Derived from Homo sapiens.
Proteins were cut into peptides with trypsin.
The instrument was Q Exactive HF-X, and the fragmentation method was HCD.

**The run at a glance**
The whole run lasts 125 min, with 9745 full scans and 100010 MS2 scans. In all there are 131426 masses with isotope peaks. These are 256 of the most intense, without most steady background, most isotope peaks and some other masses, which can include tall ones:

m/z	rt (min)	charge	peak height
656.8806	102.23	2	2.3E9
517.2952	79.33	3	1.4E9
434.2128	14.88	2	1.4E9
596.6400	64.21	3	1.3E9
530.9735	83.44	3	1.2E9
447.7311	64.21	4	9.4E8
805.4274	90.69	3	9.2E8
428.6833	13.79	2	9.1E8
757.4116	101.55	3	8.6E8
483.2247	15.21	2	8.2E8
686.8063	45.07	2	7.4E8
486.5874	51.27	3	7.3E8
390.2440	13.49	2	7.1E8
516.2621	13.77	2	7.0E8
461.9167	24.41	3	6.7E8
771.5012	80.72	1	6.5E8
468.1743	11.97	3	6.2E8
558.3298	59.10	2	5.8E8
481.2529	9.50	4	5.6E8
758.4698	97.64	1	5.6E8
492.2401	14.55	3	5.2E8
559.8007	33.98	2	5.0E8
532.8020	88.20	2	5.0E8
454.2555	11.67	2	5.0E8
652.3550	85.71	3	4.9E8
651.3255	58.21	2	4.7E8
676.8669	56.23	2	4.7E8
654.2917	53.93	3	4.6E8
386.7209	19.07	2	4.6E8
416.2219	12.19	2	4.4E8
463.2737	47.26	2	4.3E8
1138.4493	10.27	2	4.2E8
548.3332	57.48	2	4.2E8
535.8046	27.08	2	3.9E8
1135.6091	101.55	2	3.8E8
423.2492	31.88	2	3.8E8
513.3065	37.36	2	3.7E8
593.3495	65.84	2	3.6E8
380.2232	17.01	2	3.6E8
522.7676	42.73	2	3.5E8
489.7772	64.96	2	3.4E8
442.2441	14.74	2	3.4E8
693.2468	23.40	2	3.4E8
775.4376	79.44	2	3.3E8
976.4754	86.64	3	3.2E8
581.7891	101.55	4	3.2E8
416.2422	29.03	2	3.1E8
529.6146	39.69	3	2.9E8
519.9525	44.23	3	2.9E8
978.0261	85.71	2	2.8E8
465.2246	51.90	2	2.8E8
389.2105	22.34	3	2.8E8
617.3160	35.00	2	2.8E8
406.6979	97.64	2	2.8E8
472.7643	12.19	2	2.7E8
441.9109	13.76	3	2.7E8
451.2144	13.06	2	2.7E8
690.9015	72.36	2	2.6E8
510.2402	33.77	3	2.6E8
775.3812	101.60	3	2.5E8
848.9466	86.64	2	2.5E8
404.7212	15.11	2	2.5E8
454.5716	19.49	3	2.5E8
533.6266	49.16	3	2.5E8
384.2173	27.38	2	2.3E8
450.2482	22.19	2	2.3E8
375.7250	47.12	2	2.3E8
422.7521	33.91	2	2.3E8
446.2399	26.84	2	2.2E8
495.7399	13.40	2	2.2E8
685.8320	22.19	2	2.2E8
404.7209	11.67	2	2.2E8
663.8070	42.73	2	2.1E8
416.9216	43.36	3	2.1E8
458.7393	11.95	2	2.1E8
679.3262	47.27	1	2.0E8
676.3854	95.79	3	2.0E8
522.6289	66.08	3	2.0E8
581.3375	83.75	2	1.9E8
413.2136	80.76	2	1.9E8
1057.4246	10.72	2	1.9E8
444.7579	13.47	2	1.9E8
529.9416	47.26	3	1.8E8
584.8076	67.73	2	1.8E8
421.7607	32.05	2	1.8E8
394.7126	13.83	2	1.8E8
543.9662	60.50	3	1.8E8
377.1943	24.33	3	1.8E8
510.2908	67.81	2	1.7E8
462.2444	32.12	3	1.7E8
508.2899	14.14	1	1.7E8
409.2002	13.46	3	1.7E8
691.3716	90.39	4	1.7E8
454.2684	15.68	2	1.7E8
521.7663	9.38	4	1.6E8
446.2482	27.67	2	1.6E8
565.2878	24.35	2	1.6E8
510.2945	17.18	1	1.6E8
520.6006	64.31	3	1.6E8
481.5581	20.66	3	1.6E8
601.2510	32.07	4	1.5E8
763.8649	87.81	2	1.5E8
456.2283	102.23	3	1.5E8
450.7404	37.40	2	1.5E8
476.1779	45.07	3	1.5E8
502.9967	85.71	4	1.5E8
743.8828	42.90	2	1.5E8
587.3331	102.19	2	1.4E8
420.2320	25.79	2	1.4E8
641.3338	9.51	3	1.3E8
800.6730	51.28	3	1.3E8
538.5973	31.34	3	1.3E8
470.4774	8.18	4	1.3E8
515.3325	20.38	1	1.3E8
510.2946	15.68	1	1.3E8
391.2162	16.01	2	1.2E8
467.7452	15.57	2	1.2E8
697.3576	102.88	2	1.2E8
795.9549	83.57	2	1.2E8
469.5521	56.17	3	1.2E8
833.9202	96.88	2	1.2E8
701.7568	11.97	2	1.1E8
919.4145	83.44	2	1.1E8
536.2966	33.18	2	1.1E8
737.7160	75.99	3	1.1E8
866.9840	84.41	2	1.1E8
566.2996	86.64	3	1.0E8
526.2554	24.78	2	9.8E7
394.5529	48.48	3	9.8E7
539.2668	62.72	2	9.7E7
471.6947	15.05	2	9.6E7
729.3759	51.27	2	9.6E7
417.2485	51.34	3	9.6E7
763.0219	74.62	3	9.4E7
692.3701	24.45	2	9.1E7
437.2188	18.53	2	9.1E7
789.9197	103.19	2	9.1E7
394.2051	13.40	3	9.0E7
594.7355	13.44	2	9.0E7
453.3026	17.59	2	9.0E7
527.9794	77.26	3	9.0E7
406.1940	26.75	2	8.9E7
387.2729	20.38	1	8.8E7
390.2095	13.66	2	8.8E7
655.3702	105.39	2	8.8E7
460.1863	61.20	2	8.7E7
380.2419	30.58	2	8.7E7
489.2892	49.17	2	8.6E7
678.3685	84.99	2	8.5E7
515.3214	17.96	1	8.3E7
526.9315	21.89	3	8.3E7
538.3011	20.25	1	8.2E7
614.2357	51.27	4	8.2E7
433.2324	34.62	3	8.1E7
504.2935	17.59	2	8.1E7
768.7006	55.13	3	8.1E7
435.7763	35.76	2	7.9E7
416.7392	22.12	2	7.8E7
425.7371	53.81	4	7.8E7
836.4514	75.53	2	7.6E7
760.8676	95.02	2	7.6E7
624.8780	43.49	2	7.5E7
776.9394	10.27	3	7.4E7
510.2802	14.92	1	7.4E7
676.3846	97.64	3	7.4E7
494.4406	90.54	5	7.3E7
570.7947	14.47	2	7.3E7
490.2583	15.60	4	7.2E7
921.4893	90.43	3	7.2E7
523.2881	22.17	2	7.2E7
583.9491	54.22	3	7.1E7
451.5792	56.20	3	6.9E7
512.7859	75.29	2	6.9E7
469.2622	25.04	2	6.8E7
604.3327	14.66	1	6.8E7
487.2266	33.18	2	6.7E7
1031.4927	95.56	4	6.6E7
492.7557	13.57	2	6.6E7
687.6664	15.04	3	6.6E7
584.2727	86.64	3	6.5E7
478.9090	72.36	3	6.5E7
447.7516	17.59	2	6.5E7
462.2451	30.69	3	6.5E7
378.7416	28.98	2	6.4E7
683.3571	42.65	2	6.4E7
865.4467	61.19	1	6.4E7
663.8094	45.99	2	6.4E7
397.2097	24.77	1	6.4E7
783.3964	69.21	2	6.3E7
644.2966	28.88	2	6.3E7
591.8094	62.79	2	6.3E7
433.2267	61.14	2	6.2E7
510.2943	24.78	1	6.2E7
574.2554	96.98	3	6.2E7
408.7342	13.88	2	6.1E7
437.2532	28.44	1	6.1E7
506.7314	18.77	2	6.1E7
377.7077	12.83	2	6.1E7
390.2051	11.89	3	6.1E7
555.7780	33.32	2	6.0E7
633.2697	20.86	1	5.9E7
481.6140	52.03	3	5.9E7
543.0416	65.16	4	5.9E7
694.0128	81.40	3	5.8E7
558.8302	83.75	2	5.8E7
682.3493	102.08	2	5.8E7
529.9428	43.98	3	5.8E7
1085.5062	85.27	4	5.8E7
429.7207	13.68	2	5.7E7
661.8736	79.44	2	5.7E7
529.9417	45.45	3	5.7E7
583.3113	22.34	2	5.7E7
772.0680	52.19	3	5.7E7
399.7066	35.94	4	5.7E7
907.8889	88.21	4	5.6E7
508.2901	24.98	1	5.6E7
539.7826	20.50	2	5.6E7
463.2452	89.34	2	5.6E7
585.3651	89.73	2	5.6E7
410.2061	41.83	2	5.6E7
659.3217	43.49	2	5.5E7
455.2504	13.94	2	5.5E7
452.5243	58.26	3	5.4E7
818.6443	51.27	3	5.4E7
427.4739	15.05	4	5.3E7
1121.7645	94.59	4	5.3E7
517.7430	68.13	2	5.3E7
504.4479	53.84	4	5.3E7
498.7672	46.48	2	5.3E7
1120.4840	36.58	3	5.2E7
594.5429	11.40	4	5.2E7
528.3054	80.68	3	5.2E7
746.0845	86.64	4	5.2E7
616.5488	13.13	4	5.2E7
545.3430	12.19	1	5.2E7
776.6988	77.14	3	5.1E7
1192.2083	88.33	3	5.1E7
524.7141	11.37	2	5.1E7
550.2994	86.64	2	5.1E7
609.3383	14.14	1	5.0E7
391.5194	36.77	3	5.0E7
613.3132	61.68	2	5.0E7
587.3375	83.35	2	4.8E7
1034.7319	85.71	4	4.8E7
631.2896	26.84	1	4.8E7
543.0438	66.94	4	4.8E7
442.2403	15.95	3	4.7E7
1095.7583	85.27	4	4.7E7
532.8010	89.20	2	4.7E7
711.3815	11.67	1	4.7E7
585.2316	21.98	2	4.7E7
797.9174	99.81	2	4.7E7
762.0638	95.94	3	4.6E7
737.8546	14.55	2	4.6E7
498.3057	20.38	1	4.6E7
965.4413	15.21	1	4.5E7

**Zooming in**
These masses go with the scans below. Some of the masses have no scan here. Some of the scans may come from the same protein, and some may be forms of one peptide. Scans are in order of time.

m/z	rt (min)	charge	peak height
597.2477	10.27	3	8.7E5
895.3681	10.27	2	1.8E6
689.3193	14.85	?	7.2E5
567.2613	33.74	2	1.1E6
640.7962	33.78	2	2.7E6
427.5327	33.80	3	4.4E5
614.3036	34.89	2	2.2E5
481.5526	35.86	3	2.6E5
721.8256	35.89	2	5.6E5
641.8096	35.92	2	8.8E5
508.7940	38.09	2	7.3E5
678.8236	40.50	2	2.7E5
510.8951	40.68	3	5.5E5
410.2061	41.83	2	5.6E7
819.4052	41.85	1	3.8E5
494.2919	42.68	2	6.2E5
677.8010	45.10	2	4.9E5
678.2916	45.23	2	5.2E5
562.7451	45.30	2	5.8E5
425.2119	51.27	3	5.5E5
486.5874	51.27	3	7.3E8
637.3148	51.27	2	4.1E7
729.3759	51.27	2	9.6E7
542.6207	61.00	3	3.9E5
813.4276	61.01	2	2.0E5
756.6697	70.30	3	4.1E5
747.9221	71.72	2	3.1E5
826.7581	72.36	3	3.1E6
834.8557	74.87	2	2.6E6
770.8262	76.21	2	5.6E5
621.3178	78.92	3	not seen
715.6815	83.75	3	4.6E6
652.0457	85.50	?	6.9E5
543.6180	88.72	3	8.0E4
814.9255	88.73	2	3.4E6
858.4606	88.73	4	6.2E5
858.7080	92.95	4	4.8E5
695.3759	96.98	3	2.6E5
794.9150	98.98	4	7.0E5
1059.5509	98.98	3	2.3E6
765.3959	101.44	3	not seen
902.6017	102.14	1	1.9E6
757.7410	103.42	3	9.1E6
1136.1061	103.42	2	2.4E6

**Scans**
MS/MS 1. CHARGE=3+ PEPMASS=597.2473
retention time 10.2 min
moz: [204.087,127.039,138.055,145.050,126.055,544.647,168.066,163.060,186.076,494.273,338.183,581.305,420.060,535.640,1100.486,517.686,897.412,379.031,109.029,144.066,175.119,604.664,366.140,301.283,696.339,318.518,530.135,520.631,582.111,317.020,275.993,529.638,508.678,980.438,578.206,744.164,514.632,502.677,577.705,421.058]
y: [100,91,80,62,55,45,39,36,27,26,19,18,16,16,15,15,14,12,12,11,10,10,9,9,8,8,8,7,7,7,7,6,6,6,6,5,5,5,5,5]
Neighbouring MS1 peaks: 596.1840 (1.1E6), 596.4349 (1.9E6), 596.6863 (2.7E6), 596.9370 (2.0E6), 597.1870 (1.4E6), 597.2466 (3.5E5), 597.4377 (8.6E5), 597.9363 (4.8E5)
Fragment annotation: 138.055 is HexNAc fragment oxonium; 144.066 is HexNAc fragment oxonium; 168.066 is HexNAc-2H2O oxonium; 175.119 is y1; 186.076 is HexNAc-H2O oxonium; 204.087 is HexNAc oxonium; 338.183 is y2; 366.140 is HexHexNAc oxonium; 494.273 is y4; 581.305 is y5; 696.339 is y6; 897.412 is Y0; 1100.486 is Y1
Sequence: SN[Glycan:HexNAc2Hex3]DSGVYR
Match probability: 0.90

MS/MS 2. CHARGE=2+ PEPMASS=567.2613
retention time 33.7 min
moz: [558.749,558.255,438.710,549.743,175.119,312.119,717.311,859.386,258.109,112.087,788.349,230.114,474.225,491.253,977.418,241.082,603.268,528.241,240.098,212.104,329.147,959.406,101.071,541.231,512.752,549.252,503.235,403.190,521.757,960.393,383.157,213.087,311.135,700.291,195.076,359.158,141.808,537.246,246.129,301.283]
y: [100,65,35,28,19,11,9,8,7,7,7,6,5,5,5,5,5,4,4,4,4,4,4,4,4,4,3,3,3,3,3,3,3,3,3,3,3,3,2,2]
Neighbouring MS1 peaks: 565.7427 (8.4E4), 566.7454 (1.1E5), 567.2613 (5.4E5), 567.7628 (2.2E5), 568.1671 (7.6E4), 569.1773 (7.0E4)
Fragment annotation: 101.071 is a1; 112.087 is imm(R-NH3); 175.119 is y1; 230.114 is a2; 240.098 is b2-H2O; 241.082 is b2-NH3; 258.109 is b2; 311.135 is b3-H2O; 312.119 is b3-NH3; 329.147 is b3; 359.158 is y5-NH3 2+; 383.157 is b4-NH3; 403.190 is y6 2+; 438.710 is y7 2+; 474.225 is y3-NH3; 491.253 is y3; 503.235 is y8 2+; 558.255 is precursor-H2O 2+; 558.749 is precursor-NH3 2+; 603.268 is y4-NH3; 717.311 is y5-NH3; 788.349 is y6-NH3; 859.386 is y7-NH3; 959.406 is b8
Sequence: QEAANEC[Carbamidomethyl]RR
Match probability: 0.99

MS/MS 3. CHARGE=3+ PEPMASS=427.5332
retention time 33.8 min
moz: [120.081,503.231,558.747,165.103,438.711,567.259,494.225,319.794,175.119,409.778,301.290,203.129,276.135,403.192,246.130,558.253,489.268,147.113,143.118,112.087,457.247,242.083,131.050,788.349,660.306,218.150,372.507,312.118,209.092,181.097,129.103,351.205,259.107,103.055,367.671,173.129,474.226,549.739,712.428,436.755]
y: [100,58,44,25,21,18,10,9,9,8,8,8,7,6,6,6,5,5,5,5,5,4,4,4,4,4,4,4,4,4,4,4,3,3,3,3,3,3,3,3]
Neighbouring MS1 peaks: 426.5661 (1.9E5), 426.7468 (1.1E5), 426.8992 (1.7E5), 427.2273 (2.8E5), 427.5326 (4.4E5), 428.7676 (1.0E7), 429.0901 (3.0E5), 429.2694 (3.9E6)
Against scan 2, this peptide measures about 147.07 Da heavier. Shared peaks include scan 2's y1, y6 2+, y7 2+ and y8 2+.
Fragment annotation: 112.087 is imm(R-NH3); 120.081 is imm(F); 175.119 is y1; 246.130 is y3 2+; 259.107 is b2-NH3; 276.135 is b2; 367.671 is y5 2+; 403.192 is y6 2+; 438.711 is y7 2+; 474.226 is y3-NH3; 494.225 is y8-H2O 2+; 503.231 is y8 2+; 558.253 is y9-H2O 2+; 558.747 is y9-NH3 2+; 567.259 is y9 2+; 788.349 is y6-NH3
Sequence: FQEAANEC[Carbamidomethyl]RR
Match probability: 0.99

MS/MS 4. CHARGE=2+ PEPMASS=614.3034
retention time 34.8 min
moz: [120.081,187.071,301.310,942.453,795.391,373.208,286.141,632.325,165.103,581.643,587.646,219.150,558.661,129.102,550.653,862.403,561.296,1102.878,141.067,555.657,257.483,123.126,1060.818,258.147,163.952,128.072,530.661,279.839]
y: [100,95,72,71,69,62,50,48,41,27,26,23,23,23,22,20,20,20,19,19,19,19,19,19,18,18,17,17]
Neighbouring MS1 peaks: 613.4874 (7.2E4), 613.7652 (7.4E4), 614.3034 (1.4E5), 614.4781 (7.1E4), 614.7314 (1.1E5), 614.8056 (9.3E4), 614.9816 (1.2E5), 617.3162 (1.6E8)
Fragment annotation: 120.081 is imm(F); 129.102 is y1-H2O; 187.071 is b2; 258.147 is a3; 286.141 is b3; 373.208 is y3; 561.296 is y5; 632.325 is y6; 795.391 is y7; 942.453 is y8
Sequence: GEVFYATSPEK
Match probability: 0.99

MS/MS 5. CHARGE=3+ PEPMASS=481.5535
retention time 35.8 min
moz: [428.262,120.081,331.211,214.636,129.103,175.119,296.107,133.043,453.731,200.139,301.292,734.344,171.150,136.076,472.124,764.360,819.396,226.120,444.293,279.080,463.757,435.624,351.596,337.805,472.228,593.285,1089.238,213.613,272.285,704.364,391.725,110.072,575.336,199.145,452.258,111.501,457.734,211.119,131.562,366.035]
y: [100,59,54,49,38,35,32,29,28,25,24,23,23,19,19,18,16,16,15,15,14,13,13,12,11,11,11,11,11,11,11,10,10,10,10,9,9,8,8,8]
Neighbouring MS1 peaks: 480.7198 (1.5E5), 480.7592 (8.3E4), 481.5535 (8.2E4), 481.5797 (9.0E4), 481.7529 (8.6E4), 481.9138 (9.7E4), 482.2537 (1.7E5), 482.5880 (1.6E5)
Fragment annotation: 120.081 is imm(F); 133.043 is a1; 136.076 is imm(Y); 175.119 is y1; 214.636 is y4 2+; 296.107 is a2; 331.211 is y3; 428.262 is y4; 575.336 is y5; 704.364 is y6; 819.396 is y7
Sequence: C[Carbamidomethyl]YGDKDEFPGVR
Match probability: 0.99

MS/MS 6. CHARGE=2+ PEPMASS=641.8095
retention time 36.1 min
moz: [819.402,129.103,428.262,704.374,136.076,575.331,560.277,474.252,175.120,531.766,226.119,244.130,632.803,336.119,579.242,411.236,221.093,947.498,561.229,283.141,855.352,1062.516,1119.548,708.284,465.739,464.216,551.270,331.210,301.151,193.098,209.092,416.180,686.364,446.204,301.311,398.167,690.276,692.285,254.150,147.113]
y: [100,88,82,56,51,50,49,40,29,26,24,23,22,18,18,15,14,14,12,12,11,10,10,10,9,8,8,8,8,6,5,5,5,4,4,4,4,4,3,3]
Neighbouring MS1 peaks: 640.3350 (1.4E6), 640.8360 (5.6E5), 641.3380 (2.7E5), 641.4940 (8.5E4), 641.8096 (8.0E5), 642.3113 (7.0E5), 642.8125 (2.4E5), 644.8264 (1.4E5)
Against scan 5, the neutral mass is about 160.03 Da lighter. The peaks in common include scan 5's y1, y3, y4, y5, y6 and y7.
Fragment annotation: 136.076 is imm(Y); 175.120 is y1; 193.098 is a2; 221.093 is b2; 244.130 is int. DK; 254.150 is int. PGV; 301.151 is int. GDK; 331.210 is y3; 336.119 is b3; 411.236 is y4-NH3; 416.180 is int. GDKD; 428.262 is y4; 446.204 is b4-H2O; 464.216 is b4; 465.739 is y8-NH3 2+; 474.252 is y8 2+; 531.766 is y9 2+; 551.270 is y10-H2O 2+; 560.277 is y10 2+; 561.229 is b5-H2O; 575.331 is y5; 579.242 is b5; 632.803 is precursor-H2O 2+; 686.364 is y6-H2O; 690.276 is b6-H2O; 704.374 is y6; 708.284 is b6; 819.402 is y7; 855.352 is b7; 947.498 is y8; 1062.516 is y9; 1119.548 is y10
Sequence: YGDKDEFPGVR
Match probability: 0.99

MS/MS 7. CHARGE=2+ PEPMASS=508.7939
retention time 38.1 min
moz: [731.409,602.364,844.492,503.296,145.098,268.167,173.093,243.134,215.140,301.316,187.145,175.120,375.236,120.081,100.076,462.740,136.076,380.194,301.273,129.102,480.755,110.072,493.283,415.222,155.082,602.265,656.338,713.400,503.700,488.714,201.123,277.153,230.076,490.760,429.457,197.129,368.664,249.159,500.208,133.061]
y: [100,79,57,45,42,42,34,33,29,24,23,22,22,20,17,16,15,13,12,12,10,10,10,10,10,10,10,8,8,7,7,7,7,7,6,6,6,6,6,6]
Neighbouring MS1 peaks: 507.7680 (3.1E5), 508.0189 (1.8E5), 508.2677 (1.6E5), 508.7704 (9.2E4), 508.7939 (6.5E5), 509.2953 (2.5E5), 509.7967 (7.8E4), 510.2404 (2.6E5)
Fragment annotation: 145.098 is a2; 155.082 is b2-H2O; 173.093 is b2; 175.120 is y1; 187.145 is int. TL-CO; 197.129 is int. TL-H2O; 201.123 is int. SL; 215.140 is int. TL; 243.134 is int. LE; 268.167 is b3-H2O; 375.236 is y3; 415.222 is b4; 503.296 is y4; 602.364 is y5; 713.400 is y6-H2O; 731.409 is y6; 844.492 is y7
Sequence: ATLEVQSLR
Match probability: 0.99

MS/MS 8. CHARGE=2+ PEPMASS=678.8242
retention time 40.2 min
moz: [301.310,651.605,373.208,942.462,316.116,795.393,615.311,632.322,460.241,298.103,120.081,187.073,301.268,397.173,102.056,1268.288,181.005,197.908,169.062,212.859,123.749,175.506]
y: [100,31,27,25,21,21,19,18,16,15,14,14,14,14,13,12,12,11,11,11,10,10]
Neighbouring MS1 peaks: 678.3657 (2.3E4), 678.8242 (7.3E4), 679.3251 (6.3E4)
Relative to scan 4, this peptide measures about 129.04 Da heavier. Shared peaks include scan 4's y3, y6, y7 and y8. Moved by the same mass: that scan's b2 to 316.116 (b3 here).
Fragment annotation: 102.056 is a1; 120.081 is imm(F); 169.062 is b2-H2O; 187.073 is b2; 298.103 is b3-H2O; 316.116 is b3; 373.208 is y3; 397.173 is b4-H2O; 460.241 is y4; 615.311 is y6-NH3; 632.322 is y6; 795.393 is y7; 942.462 is y8
Sequence: EGEVFYATSPEK
Match probability: 0.99

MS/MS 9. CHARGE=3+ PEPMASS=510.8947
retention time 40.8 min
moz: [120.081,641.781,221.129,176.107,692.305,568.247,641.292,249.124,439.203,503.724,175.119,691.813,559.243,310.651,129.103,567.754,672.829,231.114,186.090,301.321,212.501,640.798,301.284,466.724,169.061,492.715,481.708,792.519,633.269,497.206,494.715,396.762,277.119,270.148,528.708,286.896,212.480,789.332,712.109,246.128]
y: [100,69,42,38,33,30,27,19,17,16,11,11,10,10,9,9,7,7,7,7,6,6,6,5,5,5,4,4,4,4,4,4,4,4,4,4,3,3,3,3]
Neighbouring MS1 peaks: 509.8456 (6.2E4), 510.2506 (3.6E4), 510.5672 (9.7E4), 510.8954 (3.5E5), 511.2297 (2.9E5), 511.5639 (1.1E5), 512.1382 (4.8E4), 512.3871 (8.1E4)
Relative to scan 3, this peptide measures about 250.08 Da heavier. The peaks in common include scan 3's y1 and y3 2+. Shifted by that mass, divided by the ion's charge: scan 3's y9 2+ to 692.305 (y11 2+ here).
Fragment annotation: 120.081 is imm(F); 175.119 is y1; 221.129 is a2; 231.114 is b2-H2O; 246.128 is y3 2+; 249.124 is b2; 277.119 is int. FQ[Deamidated]; 310.651 is y4 2+; 439.203 is y7 2+; 494.715 is y8-H2O 2+; 503.724 is y8 2+; 559.243 is y9-H2O 2+; 568.247 is y9 2+; 633.269 is y10-NH3 2+; 641.781 is y10 2+; 692.305 is y11 2+; 789.332 is y6-NH3
Sequence: FTFQ[Deamidated]EAAN[Deamidated]EC[Carbamidomethyl]RR
Match probability: 0.98

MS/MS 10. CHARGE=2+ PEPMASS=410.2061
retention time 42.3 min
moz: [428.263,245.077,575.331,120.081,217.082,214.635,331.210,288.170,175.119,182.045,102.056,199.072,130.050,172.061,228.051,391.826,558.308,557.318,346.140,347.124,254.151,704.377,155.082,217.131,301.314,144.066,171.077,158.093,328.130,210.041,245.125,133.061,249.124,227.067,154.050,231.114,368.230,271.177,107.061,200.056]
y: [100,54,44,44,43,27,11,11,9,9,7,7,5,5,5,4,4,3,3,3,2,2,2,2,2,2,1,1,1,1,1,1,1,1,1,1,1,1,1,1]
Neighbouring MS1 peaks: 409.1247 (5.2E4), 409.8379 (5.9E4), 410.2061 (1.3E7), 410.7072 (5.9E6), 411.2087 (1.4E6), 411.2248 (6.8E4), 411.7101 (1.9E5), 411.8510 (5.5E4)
Relative to scan 6, the neutral mass is about 463.21 Da lighter. Shared peaks include scan 6's y1, y3, y4, y5 and y6. Shifted by that mass: that scan's b6 to 245.077 (b2 here).
Fragment annotation: 102.056 is imm(E); 120.081 is imm(F); 155.082 is int. PG; 158.093 is y1-NH3; 175.119 is y1; 214.635 is y4 2+; 217.082 is a2; 227.067 is b2-H2O; 245.077 is b2; 254.151 is int. PGV; 288.170 is y5 2+; 331.210 is y3; 428.263 is y4; 558.308 is y5-NH3; 575.331 is y5; 704.377 is y6
Sequence: DEFPGVR
Match probability: 0.99

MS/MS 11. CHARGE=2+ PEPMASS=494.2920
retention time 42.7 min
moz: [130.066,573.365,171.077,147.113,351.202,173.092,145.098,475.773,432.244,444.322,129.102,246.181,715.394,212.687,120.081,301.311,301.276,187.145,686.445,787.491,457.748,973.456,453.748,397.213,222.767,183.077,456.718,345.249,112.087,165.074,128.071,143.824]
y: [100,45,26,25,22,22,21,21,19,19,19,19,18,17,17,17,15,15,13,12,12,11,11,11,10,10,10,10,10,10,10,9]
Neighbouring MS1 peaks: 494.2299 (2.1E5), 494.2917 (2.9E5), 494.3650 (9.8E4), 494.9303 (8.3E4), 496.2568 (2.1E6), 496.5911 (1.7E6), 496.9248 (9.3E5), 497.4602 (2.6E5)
Fragment annotation: 129.102 is y1-H2O; 147.113 is y1; 173.092 is a2; 183.077 is b2-H2O; 246.181 is y2; 345.249 is y3; 397.213 is b4-H2O; 444.322 is y4; 573.365 is y5; 686.445 is y6; 787.491 is y7
Sequence: EATLEVVVK
Match probability: 0.99

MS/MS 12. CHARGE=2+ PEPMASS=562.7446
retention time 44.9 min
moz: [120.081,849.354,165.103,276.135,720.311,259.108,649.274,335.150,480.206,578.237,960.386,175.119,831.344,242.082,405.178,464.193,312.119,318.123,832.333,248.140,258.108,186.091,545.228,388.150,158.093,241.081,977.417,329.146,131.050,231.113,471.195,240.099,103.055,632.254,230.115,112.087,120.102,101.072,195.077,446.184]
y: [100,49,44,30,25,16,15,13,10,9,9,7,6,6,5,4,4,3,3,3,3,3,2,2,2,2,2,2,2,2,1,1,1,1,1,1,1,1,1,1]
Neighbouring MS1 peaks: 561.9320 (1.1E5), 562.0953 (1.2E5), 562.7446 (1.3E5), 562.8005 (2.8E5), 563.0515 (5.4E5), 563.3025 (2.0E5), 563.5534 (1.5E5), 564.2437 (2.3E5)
Fragment annotation: 101.072 is imm(Q); 112.087 is imm(R-NH3); 120.081 is imm(F); 158.093 is y1-NH3; 175.119 is y1; 230.115 is int. QE-CO; 240.099 is int. QE-H2O; 248.140 is a2; 258.108 is int. QE; 259.108 is b2-NH3; 276.135 is b2; 318.123 is y2-NH3; 329.146 is int. QEA; 335.150 is y2; 388.150 is b3-NH3; 405.178 is b3; 446.184 is y3-H2O; 464.193 is y3; 480.206 is y8-H2O 2+; 578.237 is y4; 649.274 is y5; 720.311 is y6; 831.344 is y7-H2O; 832.333 is y7-NH3; 849.354 is y7; 960.386 is y8-NH3; 977.417 is y8
Sequence: FQEAANEC[Carbamidomethyl]R
Match probability: 0.99

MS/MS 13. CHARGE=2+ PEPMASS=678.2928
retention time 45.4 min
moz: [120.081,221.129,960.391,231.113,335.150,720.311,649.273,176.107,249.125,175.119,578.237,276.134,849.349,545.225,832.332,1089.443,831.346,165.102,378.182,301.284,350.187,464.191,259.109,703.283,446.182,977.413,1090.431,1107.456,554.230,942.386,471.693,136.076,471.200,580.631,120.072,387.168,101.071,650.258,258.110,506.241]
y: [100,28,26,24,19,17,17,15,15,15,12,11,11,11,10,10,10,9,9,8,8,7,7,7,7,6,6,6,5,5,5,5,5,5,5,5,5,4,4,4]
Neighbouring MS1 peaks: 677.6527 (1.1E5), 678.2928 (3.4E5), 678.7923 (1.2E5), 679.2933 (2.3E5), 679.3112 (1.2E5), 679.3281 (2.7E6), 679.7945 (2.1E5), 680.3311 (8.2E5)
Relative to scan 12, this peptide measures about 231.10 Da heavier. Recurring here: that scan's y1, y2, y3, y4, y5, y6 and y7.
Fragment annotation: 120.081 is imm(F); 175.119 is y1; 221.129 is a2; 231.113 is b2-H2O; 249.125 is b2; 259.109 is int. FQ[Ammonia-loss]; 335.150 is y2; 378.182 is b3-H2O; 446.182 is y3-H2O; 464.191 is y3; 471.693 is y8-H2O 2+; 545.225 is y9-H2O 2+; 554.230 is y9 2+; 578.237 is y4; 649.273 is y5; 703.283 is y6-NH3; 720.311 is y6; 831.346 is y7-H2O; 832.332 is y7-NH3; 849.349 is y7; 960.391 is y8; 1089.443 is y9-H2O; 1090.431 is y9-NH3; 1107.456 is y9
Sequence: FTFQ[Ammonia-loss]EAANEC[Carbamidomethyl]R
Match probability: 0.75

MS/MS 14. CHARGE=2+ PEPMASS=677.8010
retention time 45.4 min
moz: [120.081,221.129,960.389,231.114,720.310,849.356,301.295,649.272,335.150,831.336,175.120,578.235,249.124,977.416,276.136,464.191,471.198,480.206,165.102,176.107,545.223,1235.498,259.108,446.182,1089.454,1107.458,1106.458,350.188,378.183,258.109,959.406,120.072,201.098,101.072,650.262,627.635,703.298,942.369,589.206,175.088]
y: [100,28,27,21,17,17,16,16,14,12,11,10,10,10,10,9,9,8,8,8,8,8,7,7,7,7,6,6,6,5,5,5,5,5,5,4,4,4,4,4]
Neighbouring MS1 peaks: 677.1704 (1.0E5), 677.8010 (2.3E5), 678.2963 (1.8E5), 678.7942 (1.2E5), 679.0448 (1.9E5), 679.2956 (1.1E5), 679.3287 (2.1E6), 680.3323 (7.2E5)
Fragment annotation: no assignments
Sequence: no reliable match

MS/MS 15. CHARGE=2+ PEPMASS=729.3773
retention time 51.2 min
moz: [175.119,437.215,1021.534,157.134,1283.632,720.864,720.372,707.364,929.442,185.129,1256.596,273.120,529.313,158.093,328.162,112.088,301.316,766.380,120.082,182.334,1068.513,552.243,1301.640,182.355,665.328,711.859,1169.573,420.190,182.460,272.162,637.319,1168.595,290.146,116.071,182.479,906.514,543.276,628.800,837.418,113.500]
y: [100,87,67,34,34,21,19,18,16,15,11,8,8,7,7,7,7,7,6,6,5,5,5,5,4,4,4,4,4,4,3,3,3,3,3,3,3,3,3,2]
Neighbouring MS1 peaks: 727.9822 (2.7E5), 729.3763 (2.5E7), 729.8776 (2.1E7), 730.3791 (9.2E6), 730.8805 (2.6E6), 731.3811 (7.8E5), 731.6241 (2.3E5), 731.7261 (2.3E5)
Fragment annotation: 112.088 is imm(R-NH3); 120.082 is imm(F); 157.134 is a2; 158.093 is y1-NH3; 175.119 is y1; 185.129 is b2; 272.162 is b3; 273.120 is y2-NH3; 290.146 is y2; 420.190 is y3-NH3; 437.215 is y3; 529.313 is b5; 543.276 is y8 2+; 552.243 is y4; 628.800 is y10-NH3 2+; 637.319 is y10 2+; 665.328 is y5; 720.372 is precursor-H2O 2+; 720.864 is precursor-NH3 2+; 766.380 is y6; 906.514 is b8; 929.442 is y7; 1021.534 is b9; 1068.513 is y8-NH3; 1168.595 is b10; 1169.573 is y9-NH3; 1256.596 is y10-NH3; 1283.632 is b11
Sequence: AISTRYTLDFDR
Match probability: 0.99

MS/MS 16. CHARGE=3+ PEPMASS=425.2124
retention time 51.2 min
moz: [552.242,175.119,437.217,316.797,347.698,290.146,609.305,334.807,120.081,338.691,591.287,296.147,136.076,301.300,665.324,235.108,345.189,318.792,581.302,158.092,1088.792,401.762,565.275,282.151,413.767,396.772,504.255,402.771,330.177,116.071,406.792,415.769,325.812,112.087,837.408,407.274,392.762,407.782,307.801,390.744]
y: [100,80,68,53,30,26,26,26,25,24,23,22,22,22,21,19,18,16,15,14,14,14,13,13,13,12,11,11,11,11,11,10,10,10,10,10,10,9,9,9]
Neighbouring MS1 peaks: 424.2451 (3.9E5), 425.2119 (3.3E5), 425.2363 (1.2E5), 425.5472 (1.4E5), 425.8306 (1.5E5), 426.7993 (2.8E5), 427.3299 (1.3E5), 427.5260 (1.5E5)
Against scan 15, the neutral mass is about 184.12 Da lighter. The two peak together, so the shorter may have broken off the longer in the ion source. Recurring here: that scan's y1, y2, y3, y4 and y5. Shifted by that mass: scan 15's b5 to 345.189 (b3 here), b9 to 837.408 (b7 here).
Fragment annotation: 112.087 is imm(R-NH3); 120.081 is imm(F); 136.076 is imm(Y); 158.092 is y1-NH3; 175.119 is y1; 290.146 is y2; 296.147 is b5-H2O 2+; 345.189 is b3; 437.217 is y3; 552.242 is y4; 581.302 is a5; 591.287 is b5-H2O; 609.305 is b5; 665.324 is y5; 837.408 is b7
Sequence: STRYTLDFDR
Match probability: 0.99

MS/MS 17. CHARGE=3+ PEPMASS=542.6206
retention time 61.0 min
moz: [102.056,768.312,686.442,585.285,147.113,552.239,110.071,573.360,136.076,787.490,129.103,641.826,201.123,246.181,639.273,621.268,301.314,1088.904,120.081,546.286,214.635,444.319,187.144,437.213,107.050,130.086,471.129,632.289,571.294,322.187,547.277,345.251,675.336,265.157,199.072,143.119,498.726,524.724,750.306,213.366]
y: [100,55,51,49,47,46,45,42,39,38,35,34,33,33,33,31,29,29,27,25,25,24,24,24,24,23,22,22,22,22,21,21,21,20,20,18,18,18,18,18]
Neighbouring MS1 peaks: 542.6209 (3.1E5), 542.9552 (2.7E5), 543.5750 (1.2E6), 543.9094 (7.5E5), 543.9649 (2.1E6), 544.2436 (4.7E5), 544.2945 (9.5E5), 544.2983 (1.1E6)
Compared with scan 11, the neutral mass is about 638.27 Da heavier. Recurring here: scan 11's y1, y2, y3, y4, y5, y6 and y7.
Fragment annotation: 102.056 is imm(E); 110.071 is imm(H); 129.103 is y1-H2O; 130.086 is y1-NH3; 147.113 is y1; 246.181 is y2; 345.251 is y3; 437.213 is b4; 444.319 is y4; 552.239 is b5; 573.360 is y5; 621.268 is b6-H2O; 632.289 is b12-H2O 2+; 639.273 is b6; 686.442 is y6; 750.306 is b7-H2O; 768.312 is b7; 787.490 is y7
Sequence: HGIEDSEATLEVVVK
Match probability: 0.99

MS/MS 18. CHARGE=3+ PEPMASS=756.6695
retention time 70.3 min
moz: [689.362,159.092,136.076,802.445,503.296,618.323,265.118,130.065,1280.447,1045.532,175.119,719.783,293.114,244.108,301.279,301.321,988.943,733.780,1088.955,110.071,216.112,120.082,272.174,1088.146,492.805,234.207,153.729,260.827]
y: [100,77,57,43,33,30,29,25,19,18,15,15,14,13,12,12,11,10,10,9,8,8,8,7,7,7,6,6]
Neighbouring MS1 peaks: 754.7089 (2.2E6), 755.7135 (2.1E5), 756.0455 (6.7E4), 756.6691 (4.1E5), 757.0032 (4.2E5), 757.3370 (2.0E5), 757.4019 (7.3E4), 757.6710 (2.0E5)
Fragment annotation: 110.071 is imm(H); 120.082 is imm(F); 136.076 is imm(Y); 159.092 is imm(W); 175.119 is y1; 216.112 is int. GW-CO; 244.108 is int. GW; 265.118 is a2; 293.114 is b2; 503.296 is y4; 618.323 is y5; 689.362 is y6; 733.780 is b12 2+; 802.445 is y7; 1045.532 is y9
Sequence: YEDGFHQC[Carbamidomethyl]DAGWLADQTVR
Match probability: 0.90

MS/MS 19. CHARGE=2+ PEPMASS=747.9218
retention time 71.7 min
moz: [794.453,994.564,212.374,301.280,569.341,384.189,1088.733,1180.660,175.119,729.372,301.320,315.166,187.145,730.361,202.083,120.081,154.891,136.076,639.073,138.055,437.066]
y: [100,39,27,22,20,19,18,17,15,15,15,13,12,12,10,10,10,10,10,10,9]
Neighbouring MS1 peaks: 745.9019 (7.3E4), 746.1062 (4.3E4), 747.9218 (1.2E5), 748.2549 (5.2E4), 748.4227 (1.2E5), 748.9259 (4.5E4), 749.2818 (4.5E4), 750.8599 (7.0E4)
Fragment annotation: 175.119 is y1; 202.083 is b2; 315.166 is b3; 384.189 is b4-H2O; 569.341 is y5; 794.453 is y7; 994.564 is y9; 1180.660 is y11
Sequence: NSLSVSIPQPSPLR
Match probability: 0.90

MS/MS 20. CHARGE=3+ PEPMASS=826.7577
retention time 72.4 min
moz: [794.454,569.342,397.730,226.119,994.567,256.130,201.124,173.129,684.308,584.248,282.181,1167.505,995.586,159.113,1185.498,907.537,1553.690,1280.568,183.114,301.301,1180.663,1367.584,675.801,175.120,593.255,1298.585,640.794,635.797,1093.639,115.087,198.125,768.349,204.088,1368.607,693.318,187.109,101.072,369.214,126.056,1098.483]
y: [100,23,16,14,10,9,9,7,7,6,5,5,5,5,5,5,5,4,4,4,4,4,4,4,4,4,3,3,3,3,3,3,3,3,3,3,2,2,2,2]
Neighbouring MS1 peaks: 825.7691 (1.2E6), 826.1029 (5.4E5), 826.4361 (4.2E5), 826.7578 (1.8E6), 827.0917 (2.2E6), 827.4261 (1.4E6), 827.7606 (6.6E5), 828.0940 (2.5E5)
Relative to scan 19, this peptide measures about 983.42 Da heavier. Shared peaks include scan 19's y1, y5, y7, y9 and y11. Moved by the same mass: that scan's b2 to 1185.498 (b11 here), b3 to 1298.585 (b12 here).
Fragment annotation: 101.072 is imm(Q); 159.113 is int. SV-CO; 173.129 is a2; 175.120 is y1; 183.114 is b2-H2O; 187.109 is int. SV; 198.125 is int. PQ-CO; 201.124 is b2; 226.119 is int. PQ; 282.181 is b3-H2O; 397.730 is y7 2+; 569.342 is y5; 584.248 is b11-H2O 2+; 593.255 is b11 2+; 640.794 is b12-H2O 2+; 684.308 is b13-H2O 2+; 693.318 is b13 2+; 794.454 is y7; 907.537 is y8; 994.567 is y9; 1093.639 is y10; 1098.483 is b10; 1167.505 is b11-H2O; 1180.663 is y11; 1185.498 is b11; 1280.568 is b12-H2O; 1298.585 is b12; 1368.607 is b13-NH3
Sequence: VTVETSDHDNSLSVSIPQPSPLR
Match probability: 0.90

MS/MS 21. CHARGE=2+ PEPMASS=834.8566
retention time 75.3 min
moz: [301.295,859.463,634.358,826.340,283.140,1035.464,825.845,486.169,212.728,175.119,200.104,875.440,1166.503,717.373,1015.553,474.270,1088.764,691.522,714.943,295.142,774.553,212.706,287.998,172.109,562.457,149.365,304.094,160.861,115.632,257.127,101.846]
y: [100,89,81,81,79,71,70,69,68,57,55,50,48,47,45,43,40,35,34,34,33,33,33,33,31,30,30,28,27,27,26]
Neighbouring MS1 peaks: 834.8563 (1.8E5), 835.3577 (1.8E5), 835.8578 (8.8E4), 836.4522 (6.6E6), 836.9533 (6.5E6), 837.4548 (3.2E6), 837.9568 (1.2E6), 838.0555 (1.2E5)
Fragment annotation: 172.109 is a2; 175.119 is y1; 200.104 is b2; 257.127 is b3; 474.270 is y4; 486.169 is b5-NH3; 717.373 is y6; 825.845 is precursor-H2O 2+; 826.340 is precursor-NH3 2+; 875.440 is y8; 1035.464 is y9; 1166.503 is y10
Sequence: QAGMDMC[Carbamidomethyl]SAGWLADR
Match probability: 0.99

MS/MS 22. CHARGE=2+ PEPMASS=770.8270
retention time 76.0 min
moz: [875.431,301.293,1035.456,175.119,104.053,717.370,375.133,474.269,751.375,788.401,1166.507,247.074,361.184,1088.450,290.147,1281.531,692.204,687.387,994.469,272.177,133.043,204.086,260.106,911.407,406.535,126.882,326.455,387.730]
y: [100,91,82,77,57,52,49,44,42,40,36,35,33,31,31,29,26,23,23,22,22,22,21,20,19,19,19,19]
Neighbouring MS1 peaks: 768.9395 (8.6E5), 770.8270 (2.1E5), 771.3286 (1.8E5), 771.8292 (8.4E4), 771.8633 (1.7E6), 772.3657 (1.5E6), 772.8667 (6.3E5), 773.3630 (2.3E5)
Relative to scan 21, this peptide measures about 128.06 Da lighter. The peaks in common include that scan's y1, y4, y6, y8, y9 and y10.
Fragment annotation: 104.053 is imm(M); 133.043 is imm(C(cam)); 175.119 is y1; 247.074 is int. MD; 260.106 is b3; 290.147 is y2; 361.184 is y3; 375.133 is b4; 474.269 is y4; 717.370 is y6; 788.401 is y7; 875.431 is y8; 1035.456 is y9; 1166.507 is y10; 1281.531 is y11
Sequence: AGMDMC[Carbamidomethyl]SAGWLADR
Match probability: 0.99

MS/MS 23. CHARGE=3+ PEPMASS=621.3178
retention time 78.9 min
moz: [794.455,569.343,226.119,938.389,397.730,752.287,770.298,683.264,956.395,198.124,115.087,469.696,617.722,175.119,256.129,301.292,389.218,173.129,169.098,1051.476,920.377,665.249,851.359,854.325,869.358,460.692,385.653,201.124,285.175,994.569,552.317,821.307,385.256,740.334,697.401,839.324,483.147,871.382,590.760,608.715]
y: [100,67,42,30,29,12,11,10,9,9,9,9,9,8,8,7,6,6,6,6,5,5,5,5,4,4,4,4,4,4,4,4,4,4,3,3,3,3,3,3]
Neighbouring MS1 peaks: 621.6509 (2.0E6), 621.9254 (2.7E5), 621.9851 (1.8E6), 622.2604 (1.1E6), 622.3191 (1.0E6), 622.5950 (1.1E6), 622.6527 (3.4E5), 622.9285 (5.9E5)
Relative to scan 19, this peptide measures about 367.10 Da heavier. Recurring here: scan 19's y1, y5, y7 and y9.
Fragment annotation: 173.129 is int. SL-CO; 175.119 is y1; 198.124 is int. PQ-CO; 201.124 is int. SL; 226.119 is int. PQ; 285.175 is y5 2+; 385.256 is y3; 389.218 is y7-NH3 2+; 397.730 is y7 2+; 469.696 is b9-NH3 2+; 552.317 is y5-NH3; 569.343 is y5; 665.249 is b6-NH3; 697.401 is y6; 752.287 is b7-NH3; 794.455 is y7; 851.359 is b8-NH3; 938.389 is b9-NH3; 994.569 is y9; 1051.476 is b10-NH3
Sequence: DHDNSLSVSIPQPSPLR
Match probability: 0.90

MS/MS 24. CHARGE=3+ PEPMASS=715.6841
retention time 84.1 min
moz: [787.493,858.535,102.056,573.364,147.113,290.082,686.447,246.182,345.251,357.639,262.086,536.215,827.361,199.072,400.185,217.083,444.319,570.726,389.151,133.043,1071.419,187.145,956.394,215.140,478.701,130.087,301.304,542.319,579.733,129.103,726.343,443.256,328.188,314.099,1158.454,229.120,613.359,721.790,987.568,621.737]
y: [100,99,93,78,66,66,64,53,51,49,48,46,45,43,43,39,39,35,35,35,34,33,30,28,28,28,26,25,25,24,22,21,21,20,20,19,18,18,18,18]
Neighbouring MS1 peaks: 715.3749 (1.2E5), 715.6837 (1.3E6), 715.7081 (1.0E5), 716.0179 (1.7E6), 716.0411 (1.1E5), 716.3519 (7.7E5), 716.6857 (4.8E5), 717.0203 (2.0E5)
Relative to scan 17, this peptide measures about 519.19 Da heavier. The peaks in common include that scan's y1, y2, y3, y4, y5, y6 and y7. Shifted by that mass: that scan's b4 to 956.394 (b8 here), b5 to 1071.419 (b9 here), b6 to 1158.454 (b10 here).
Fragment annotation: 102.056 is imm(E); 129.103 is y1-H2O; 130.087 is y1-NH3; 133.043 is a1; 147.113 is y1; 187.145 is int. TL-CO; 199.072 is int. SE-H2O; 215.140 is int. TL; 217.083 is int. SE; 229.120 is int. EV; 246.182 is y2; 262.086 is a2; 290.082 is b2; 328.188 is int. EVV; 345.251 is y3; 357.639 is b6 2+; 389.151 is b3; 444.319 is y4; 478.701 is b8 2+; 536.215 is b9 2+; 570.726 is b10-H2O 2+; 573.364 is y5; 579.733 is b10 2+; 686.447 is y6; 787.493 is y7; 827.361 is b7; 858.535 is y8; 956.394 is b8; 987.568 is y9; 1071.419 is b9; 1158.454 is b10
Sequence: C[Carbamidomethyl]EVMHGIEDSEATLEVVVK
Match probability: 0.99

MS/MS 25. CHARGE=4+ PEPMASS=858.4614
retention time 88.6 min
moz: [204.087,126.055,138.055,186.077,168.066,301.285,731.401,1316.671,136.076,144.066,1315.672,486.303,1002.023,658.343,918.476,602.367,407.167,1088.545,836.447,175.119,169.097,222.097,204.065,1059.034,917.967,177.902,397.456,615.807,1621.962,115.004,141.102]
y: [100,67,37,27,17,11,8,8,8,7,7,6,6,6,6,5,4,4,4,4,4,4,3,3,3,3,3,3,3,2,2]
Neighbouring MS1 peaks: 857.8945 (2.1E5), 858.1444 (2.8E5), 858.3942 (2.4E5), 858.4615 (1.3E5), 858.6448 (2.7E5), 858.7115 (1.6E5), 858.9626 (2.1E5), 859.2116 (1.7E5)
Relative to scan 7, the neutral mass is about 2414.24 Da heavier. Shared peaks include scan 7's y1, y5 and y6.
Fragment annotation: 136.076 is imm(Y); 175.119 is y1; 602.367 is y5; 658.343 is y12 2+; 731.401 is y6; 836.447 is b15 2+; 917.967 is b16 2+; 918.476 is b8; 1002.023 is b18 2+; 1315.672 is y12; 1316.671 is y12 iso1
Sequence: VRVNSAYQDKVSLPNYPAIPSDATLEVQSLR
Match probability: 0.90

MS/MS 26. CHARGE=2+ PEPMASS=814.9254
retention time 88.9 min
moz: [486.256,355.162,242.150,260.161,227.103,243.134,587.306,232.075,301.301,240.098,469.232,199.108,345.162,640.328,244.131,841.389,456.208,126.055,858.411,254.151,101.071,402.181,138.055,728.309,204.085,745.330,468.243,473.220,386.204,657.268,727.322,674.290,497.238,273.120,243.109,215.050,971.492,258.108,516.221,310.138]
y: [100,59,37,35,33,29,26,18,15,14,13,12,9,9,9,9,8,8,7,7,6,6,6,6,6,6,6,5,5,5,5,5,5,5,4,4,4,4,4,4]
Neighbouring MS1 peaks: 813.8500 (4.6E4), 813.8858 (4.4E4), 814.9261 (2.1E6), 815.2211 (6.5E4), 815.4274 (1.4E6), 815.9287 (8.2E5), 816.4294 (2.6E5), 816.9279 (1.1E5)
Fragment annotation: 101.071 is imm(Q); 199.108 is int. TP; 227.103 is int. PE; 232.075 is b2; 240.098 is int. EQ-H2O; 242.150 is y2-H2O; 243.109 is int. QN; 243.134 is y2-NH3; 258.108 is int. EQ; 260.161 is y2; 273.120 is int. NSA; 345.162 is b3; 355.162 is int. PEQ; 386.204 is int. NSAI; 402.181 is int. C[Carbamidomethyl]LQ; 456.208 is int. TPEQ; 468.243 is y4-H2O; 469.232 is y4-NH3; 473.220 is b4; 486.256 is y4; 516.221 is int. C[Carbamidomethyl]LQN; 587.306 is y5; 640.328 is y6-H2O; 657.268 is b6-NH3; 674.290 is b6; 727.322 is b7-H2O; 728.309 is b7-NH3; 745.330 is b7; 841.389 is b8-NH3; 858.411 is b8; 971.492 is b9
Sequence: AC[Carbamidomethyl]LQNSAIIATPEQL
Match probability: 0.99

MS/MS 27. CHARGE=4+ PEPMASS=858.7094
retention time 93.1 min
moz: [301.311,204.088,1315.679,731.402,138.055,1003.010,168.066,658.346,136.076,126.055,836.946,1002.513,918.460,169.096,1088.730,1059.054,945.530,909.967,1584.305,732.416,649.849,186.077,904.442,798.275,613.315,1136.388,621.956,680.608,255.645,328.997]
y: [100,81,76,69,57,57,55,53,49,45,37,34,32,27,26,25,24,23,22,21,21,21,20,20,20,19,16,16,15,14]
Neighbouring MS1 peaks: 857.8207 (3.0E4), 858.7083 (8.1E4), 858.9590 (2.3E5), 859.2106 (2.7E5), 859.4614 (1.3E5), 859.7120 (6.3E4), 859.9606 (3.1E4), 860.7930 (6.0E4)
Fragment annotation: 136.076 is imm(Y); 658.346 is y12 2+; 731.402 is y6; 836.946 is b15 2+; 918.460 is b16 2+; 945.530 is y8; 1002.513 is b18 2+; 1003.010 is b18 2+ iso1; 1059.054 is b19 2+; 1315.679 is y12
Sequence: VRVNSAYQDKVSLPN[Deamidated]YPAIPSDATLEVQSLR
Match probability: 0.25
Runners-up: VRVN[Deamidated]SAYQDKVSLPNYPAIPSDATLEVQSLR, probability 0.25; VRVNSAYQ[Deamidated]DKVSLPNYPAIPSDATLEVQSLR, probability 0.05

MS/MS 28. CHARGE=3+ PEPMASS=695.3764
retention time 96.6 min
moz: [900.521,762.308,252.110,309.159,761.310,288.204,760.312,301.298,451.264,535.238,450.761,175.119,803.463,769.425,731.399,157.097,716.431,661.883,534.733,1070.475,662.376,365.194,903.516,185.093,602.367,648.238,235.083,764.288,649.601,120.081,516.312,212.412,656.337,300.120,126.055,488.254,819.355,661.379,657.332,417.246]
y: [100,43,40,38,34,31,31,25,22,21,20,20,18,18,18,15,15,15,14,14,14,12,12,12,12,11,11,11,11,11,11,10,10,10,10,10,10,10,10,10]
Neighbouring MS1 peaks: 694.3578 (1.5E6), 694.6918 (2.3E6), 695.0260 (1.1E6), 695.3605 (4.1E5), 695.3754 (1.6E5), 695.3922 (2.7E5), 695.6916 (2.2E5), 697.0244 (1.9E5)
Compared with scan 7, this peptide measures about 1067.53 Da heavier. Recurring here: scan 7's y1, y5 and y6.
Fragment annotation: 175.119 is y1; 288.204 is y2; 488.254 is b4; 602.367 is y5; 656.337 is b6; 731.399 is y6; 769.425 is b7
Sequence: LPNYPAIPSDATLEVQSLR
Match probability: 0.90

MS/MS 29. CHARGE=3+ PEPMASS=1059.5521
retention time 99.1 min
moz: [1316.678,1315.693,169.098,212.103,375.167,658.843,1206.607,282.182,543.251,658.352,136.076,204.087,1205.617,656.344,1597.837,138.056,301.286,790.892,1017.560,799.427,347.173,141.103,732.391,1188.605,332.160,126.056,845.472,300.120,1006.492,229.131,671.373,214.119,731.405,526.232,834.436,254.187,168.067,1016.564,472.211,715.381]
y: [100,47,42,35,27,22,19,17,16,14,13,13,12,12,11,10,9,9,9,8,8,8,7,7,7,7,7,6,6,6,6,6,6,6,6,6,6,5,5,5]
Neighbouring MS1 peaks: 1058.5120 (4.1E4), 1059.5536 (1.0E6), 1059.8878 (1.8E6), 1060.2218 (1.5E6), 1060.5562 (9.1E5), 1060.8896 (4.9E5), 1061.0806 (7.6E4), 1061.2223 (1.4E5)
Fragment annotation: 136.076 is imm(Y); 214.119 is b2; 282.182 is int. PAI; 300.120 is int. PSD; 332.160 is int. YPA; 375.167 is int. PNY; 656.344 is int. PNYPAI; 658.843 is y12 2+; 715.381 is y13 2+; 732.391 is y6; 799.427 is y15 2+; 845.472 is y7; 1017.560 is y9; 1205.617 is b11; 1316.678 is y12; 1597.837 is y15
Sequence: VNSAYQDKVSLPNYPAIPSDATLEVQ[Deamidated]SLR
Match probability: 0.80

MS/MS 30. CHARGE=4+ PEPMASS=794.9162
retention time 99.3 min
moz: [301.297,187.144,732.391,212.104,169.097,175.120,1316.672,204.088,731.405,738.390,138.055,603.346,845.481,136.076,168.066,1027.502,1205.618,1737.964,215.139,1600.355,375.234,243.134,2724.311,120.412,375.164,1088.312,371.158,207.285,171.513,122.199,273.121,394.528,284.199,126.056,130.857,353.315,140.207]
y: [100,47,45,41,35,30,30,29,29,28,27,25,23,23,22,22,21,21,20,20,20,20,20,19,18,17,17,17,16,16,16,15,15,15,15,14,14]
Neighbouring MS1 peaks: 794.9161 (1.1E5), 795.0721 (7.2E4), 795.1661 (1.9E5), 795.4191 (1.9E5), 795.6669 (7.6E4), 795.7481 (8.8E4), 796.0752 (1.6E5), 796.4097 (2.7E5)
Fragment annotation: 136.076 is imm(Y); 175.120 is y1; 273.121 is int. NSA; 371.158 is int. PSDA; 375.164 is int. PNY; 375.234 is y3; 603.346 is y5; 732.391 is y6; 845.481 is y7; 1205.618 is b11; 1316.672 is y12
Sequence: VNSAYQDKVSLPNYPAIPSDATLEVQ[Deamidated]SLR
Match probability: 0.85

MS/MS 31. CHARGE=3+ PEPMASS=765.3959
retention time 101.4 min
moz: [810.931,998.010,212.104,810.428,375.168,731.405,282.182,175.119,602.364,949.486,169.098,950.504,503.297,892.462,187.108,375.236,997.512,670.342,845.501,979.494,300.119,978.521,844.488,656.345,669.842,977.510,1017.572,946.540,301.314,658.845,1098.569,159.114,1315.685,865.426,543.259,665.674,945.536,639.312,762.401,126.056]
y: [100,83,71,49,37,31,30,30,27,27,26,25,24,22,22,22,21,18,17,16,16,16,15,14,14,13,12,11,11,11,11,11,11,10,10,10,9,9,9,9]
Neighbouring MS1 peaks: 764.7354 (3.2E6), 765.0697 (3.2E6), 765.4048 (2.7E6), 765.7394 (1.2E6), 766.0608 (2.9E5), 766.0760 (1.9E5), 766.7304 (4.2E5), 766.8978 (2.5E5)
Fragment annotation: no assignments
Sequence: unidentified

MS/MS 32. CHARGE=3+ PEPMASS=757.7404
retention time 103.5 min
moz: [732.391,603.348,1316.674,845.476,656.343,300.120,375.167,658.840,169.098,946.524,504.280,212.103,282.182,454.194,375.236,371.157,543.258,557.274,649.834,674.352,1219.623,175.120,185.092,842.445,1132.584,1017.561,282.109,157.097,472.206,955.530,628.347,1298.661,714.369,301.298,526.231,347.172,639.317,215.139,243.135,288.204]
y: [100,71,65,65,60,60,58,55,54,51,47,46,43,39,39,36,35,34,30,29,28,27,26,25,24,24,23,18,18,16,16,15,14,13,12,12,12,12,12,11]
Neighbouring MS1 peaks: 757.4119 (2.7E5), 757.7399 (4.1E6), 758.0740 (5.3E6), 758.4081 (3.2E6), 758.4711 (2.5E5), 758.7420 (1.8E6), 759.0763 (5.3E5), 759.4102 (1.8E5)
Against scan 30, the neutral mass is about 905.44 Da lighter. Shared peaks include that scan's y1, y3, y5, y6, y7 and y12.
Fragment annotation: 157.097 is int. PS-CO; 169.098 is b2-H2O; 175.120 is y1; 185.092 is int. PS; 212.103 is int. PN; 215.139 is int. TL; 243.135 is int. LE; 282.109 is int. PSD-H2O; 282.182 is b3-H2O; 288.204 is y2; 300.120 is int. PSD; 371.157 is int. PSDA; 375.167 is int. PNY; 375.236 is y3; 472.206 is int. PSDAT; 504.280 is y4; 543.258 is int. PNYPA; 603.348 is y5; 649.834 is y12-H2O 2+; 656.343 is b6-H2O; 658.840 is y12 2+; 674.352 is b6; 732.391 is y6; 842.445 is b8; 845.476 is y7; 946.524 is y8; 955.530 is b9; 1017.561 is y9; 1132.584 is y10; 1219.623 is y11; 1298.661 is y12-H2O; 1316.674 is y12
Sequence: VSLPNYPAIPSDATLEVQ[Deamidated]SLR
Match probability: 0.99

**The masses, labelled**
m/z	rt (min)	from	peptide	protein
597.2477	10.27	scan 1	SN[Glycan:HexNAc2Hex3]DSGVYR	ACAN
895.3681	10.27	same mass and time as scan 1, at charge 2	SN[Glycan:HexNAc2Hex3]DSGVYR	ACAN
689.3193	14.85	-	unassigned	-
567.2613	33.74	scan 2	QEAANEC[Carbamidomethyl]RR	ACAN
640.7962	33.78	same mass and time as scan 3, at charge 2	FQEAANEC[Carbamidomethyl]RR	ACAN
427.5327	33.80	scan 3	FQEAANEC[Carbamidomethyl]RR	ACAN
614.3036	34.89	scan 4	GEVFYATSPEK	ACAN
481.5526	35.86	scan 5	C[Carbamidomethyl]YGDKDEFPGVR	ACAN
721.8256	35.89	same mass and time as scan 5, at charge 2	C[Carbamidomethyl]YGDKDEFPGVR	ACAN
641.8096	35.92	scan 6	YGDKDEFPGVR	ACAN
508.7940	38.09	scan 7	ATLEVQSLR	ACAN
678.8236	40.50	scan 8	EGEVFYATSPEK	ACAN
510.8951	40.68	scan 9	FTFQ[Deamidated]EAAN[Deamidated]EC[Carbamidomethyl]RR	ACAN
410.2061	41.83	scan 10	DEFPGVR	ACAN
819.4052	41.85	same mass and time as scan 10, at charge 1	DEFPGVR	ACAN
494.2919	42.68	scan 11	EATLEVVVK	ACAN
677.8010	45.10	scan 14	unassigned	-
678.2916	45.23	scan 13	FTFQ[Ammonia-loss]EAANEC[Carbamidomethyl]R (uncertain)	ACAN, if the peptide is right
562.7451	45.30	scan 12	FQEAANEC[Carbamidomethyl]R	ACAN
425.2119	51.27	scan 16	STRYTLDFDR	ACAN
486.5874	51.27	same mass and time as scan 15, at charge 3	AISTRYTLDFDR	ACAN
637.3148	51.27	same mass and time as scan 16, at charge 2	STRYTLDFDR	ACAN
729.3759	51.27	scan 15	AISTRYTLDFDR	ACAN
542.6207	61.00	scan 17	HGIEDSEATLEVVVK	ACAN
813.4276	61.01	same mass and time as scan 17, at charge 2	HGIEDSEATLEVVVK	ACAN
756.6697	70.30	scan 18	YEDGFHQC[Carbamidomethyl]DAGWLADQTVR	ACAN
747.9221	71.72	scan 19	NSLSVSIPQPSPLR	ACAN
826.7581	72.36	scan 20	VTVETSDHDNSLSVSIPQPSPLR	ACAN
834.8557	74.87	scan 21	QAGMDMC[Carbamidomethyl]SAGWLADR	ACAN
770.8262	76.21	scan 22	AGMDMC[Carbamidomethyl]SAGWLADR	ACAN
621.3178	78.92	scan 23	DHDNSLSVSIPQPSPLR	ACAN
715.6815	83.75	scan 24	C[Carbamidomethyl]EVMHGIEDSEATLEVVVK	ACAN
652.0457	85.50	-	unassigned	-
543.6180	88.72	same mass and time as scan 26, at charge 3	AC[Carbamidomethyl]LQNSAIIATPEQL	ACAN
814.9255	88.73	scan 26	AC[Carbamidomethyl]LQNSAIIATPEQL	ACAN
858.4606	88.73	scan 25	VRVNSAYQDKVSLPNYPAIPSDATLEVQSLR	ACAN
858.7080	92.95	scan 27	VRVNSAYQDKVSLPN[Deamidated]YPAIPSDATLEVQSLR (only a guess)	ACAN, if the peptide is right
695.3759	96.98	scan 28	LPNYPAIPSDATLEVQSLR	ACAN
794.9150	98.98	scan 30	VNSAYQDKVSLPNYPAIPSDATLEVQ[Deamidated]SLR	ACAN
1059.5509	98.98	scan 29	VNSAYQDKVSLPNYPAIPSDATLEVQ[Deamidated]SLR (uncertain)	ACAN, if the peptide is right
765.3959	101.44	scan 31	unassigned	-
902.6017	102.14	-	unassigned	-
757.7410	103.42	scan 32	VSLPNYPAIPSDATLEVQ[Deamidated]SLR	ACAN
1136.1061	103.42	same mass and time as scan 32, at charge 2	VSLPNYPAIPSDATLEVQ[Deamidated]SLR	ACAN

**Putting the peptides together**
- Scans 1, 2, 3, 4, 5, 6, 7, 8, 9, 10, 11, 12, 15, 16, 17, 18, 19, 20, 21, 22, 23, 24, 25, 26, 28, 30 and 32: 27 peptides of Aggrecan core protein (ACAN, P16112). These scans cover residues 18-40, 94-151, 159-170, 174-188, 192-210, 220-231, 252-275 and 291-305 of its 2530 residues. Scans 13, 27 and 29 may belong here too.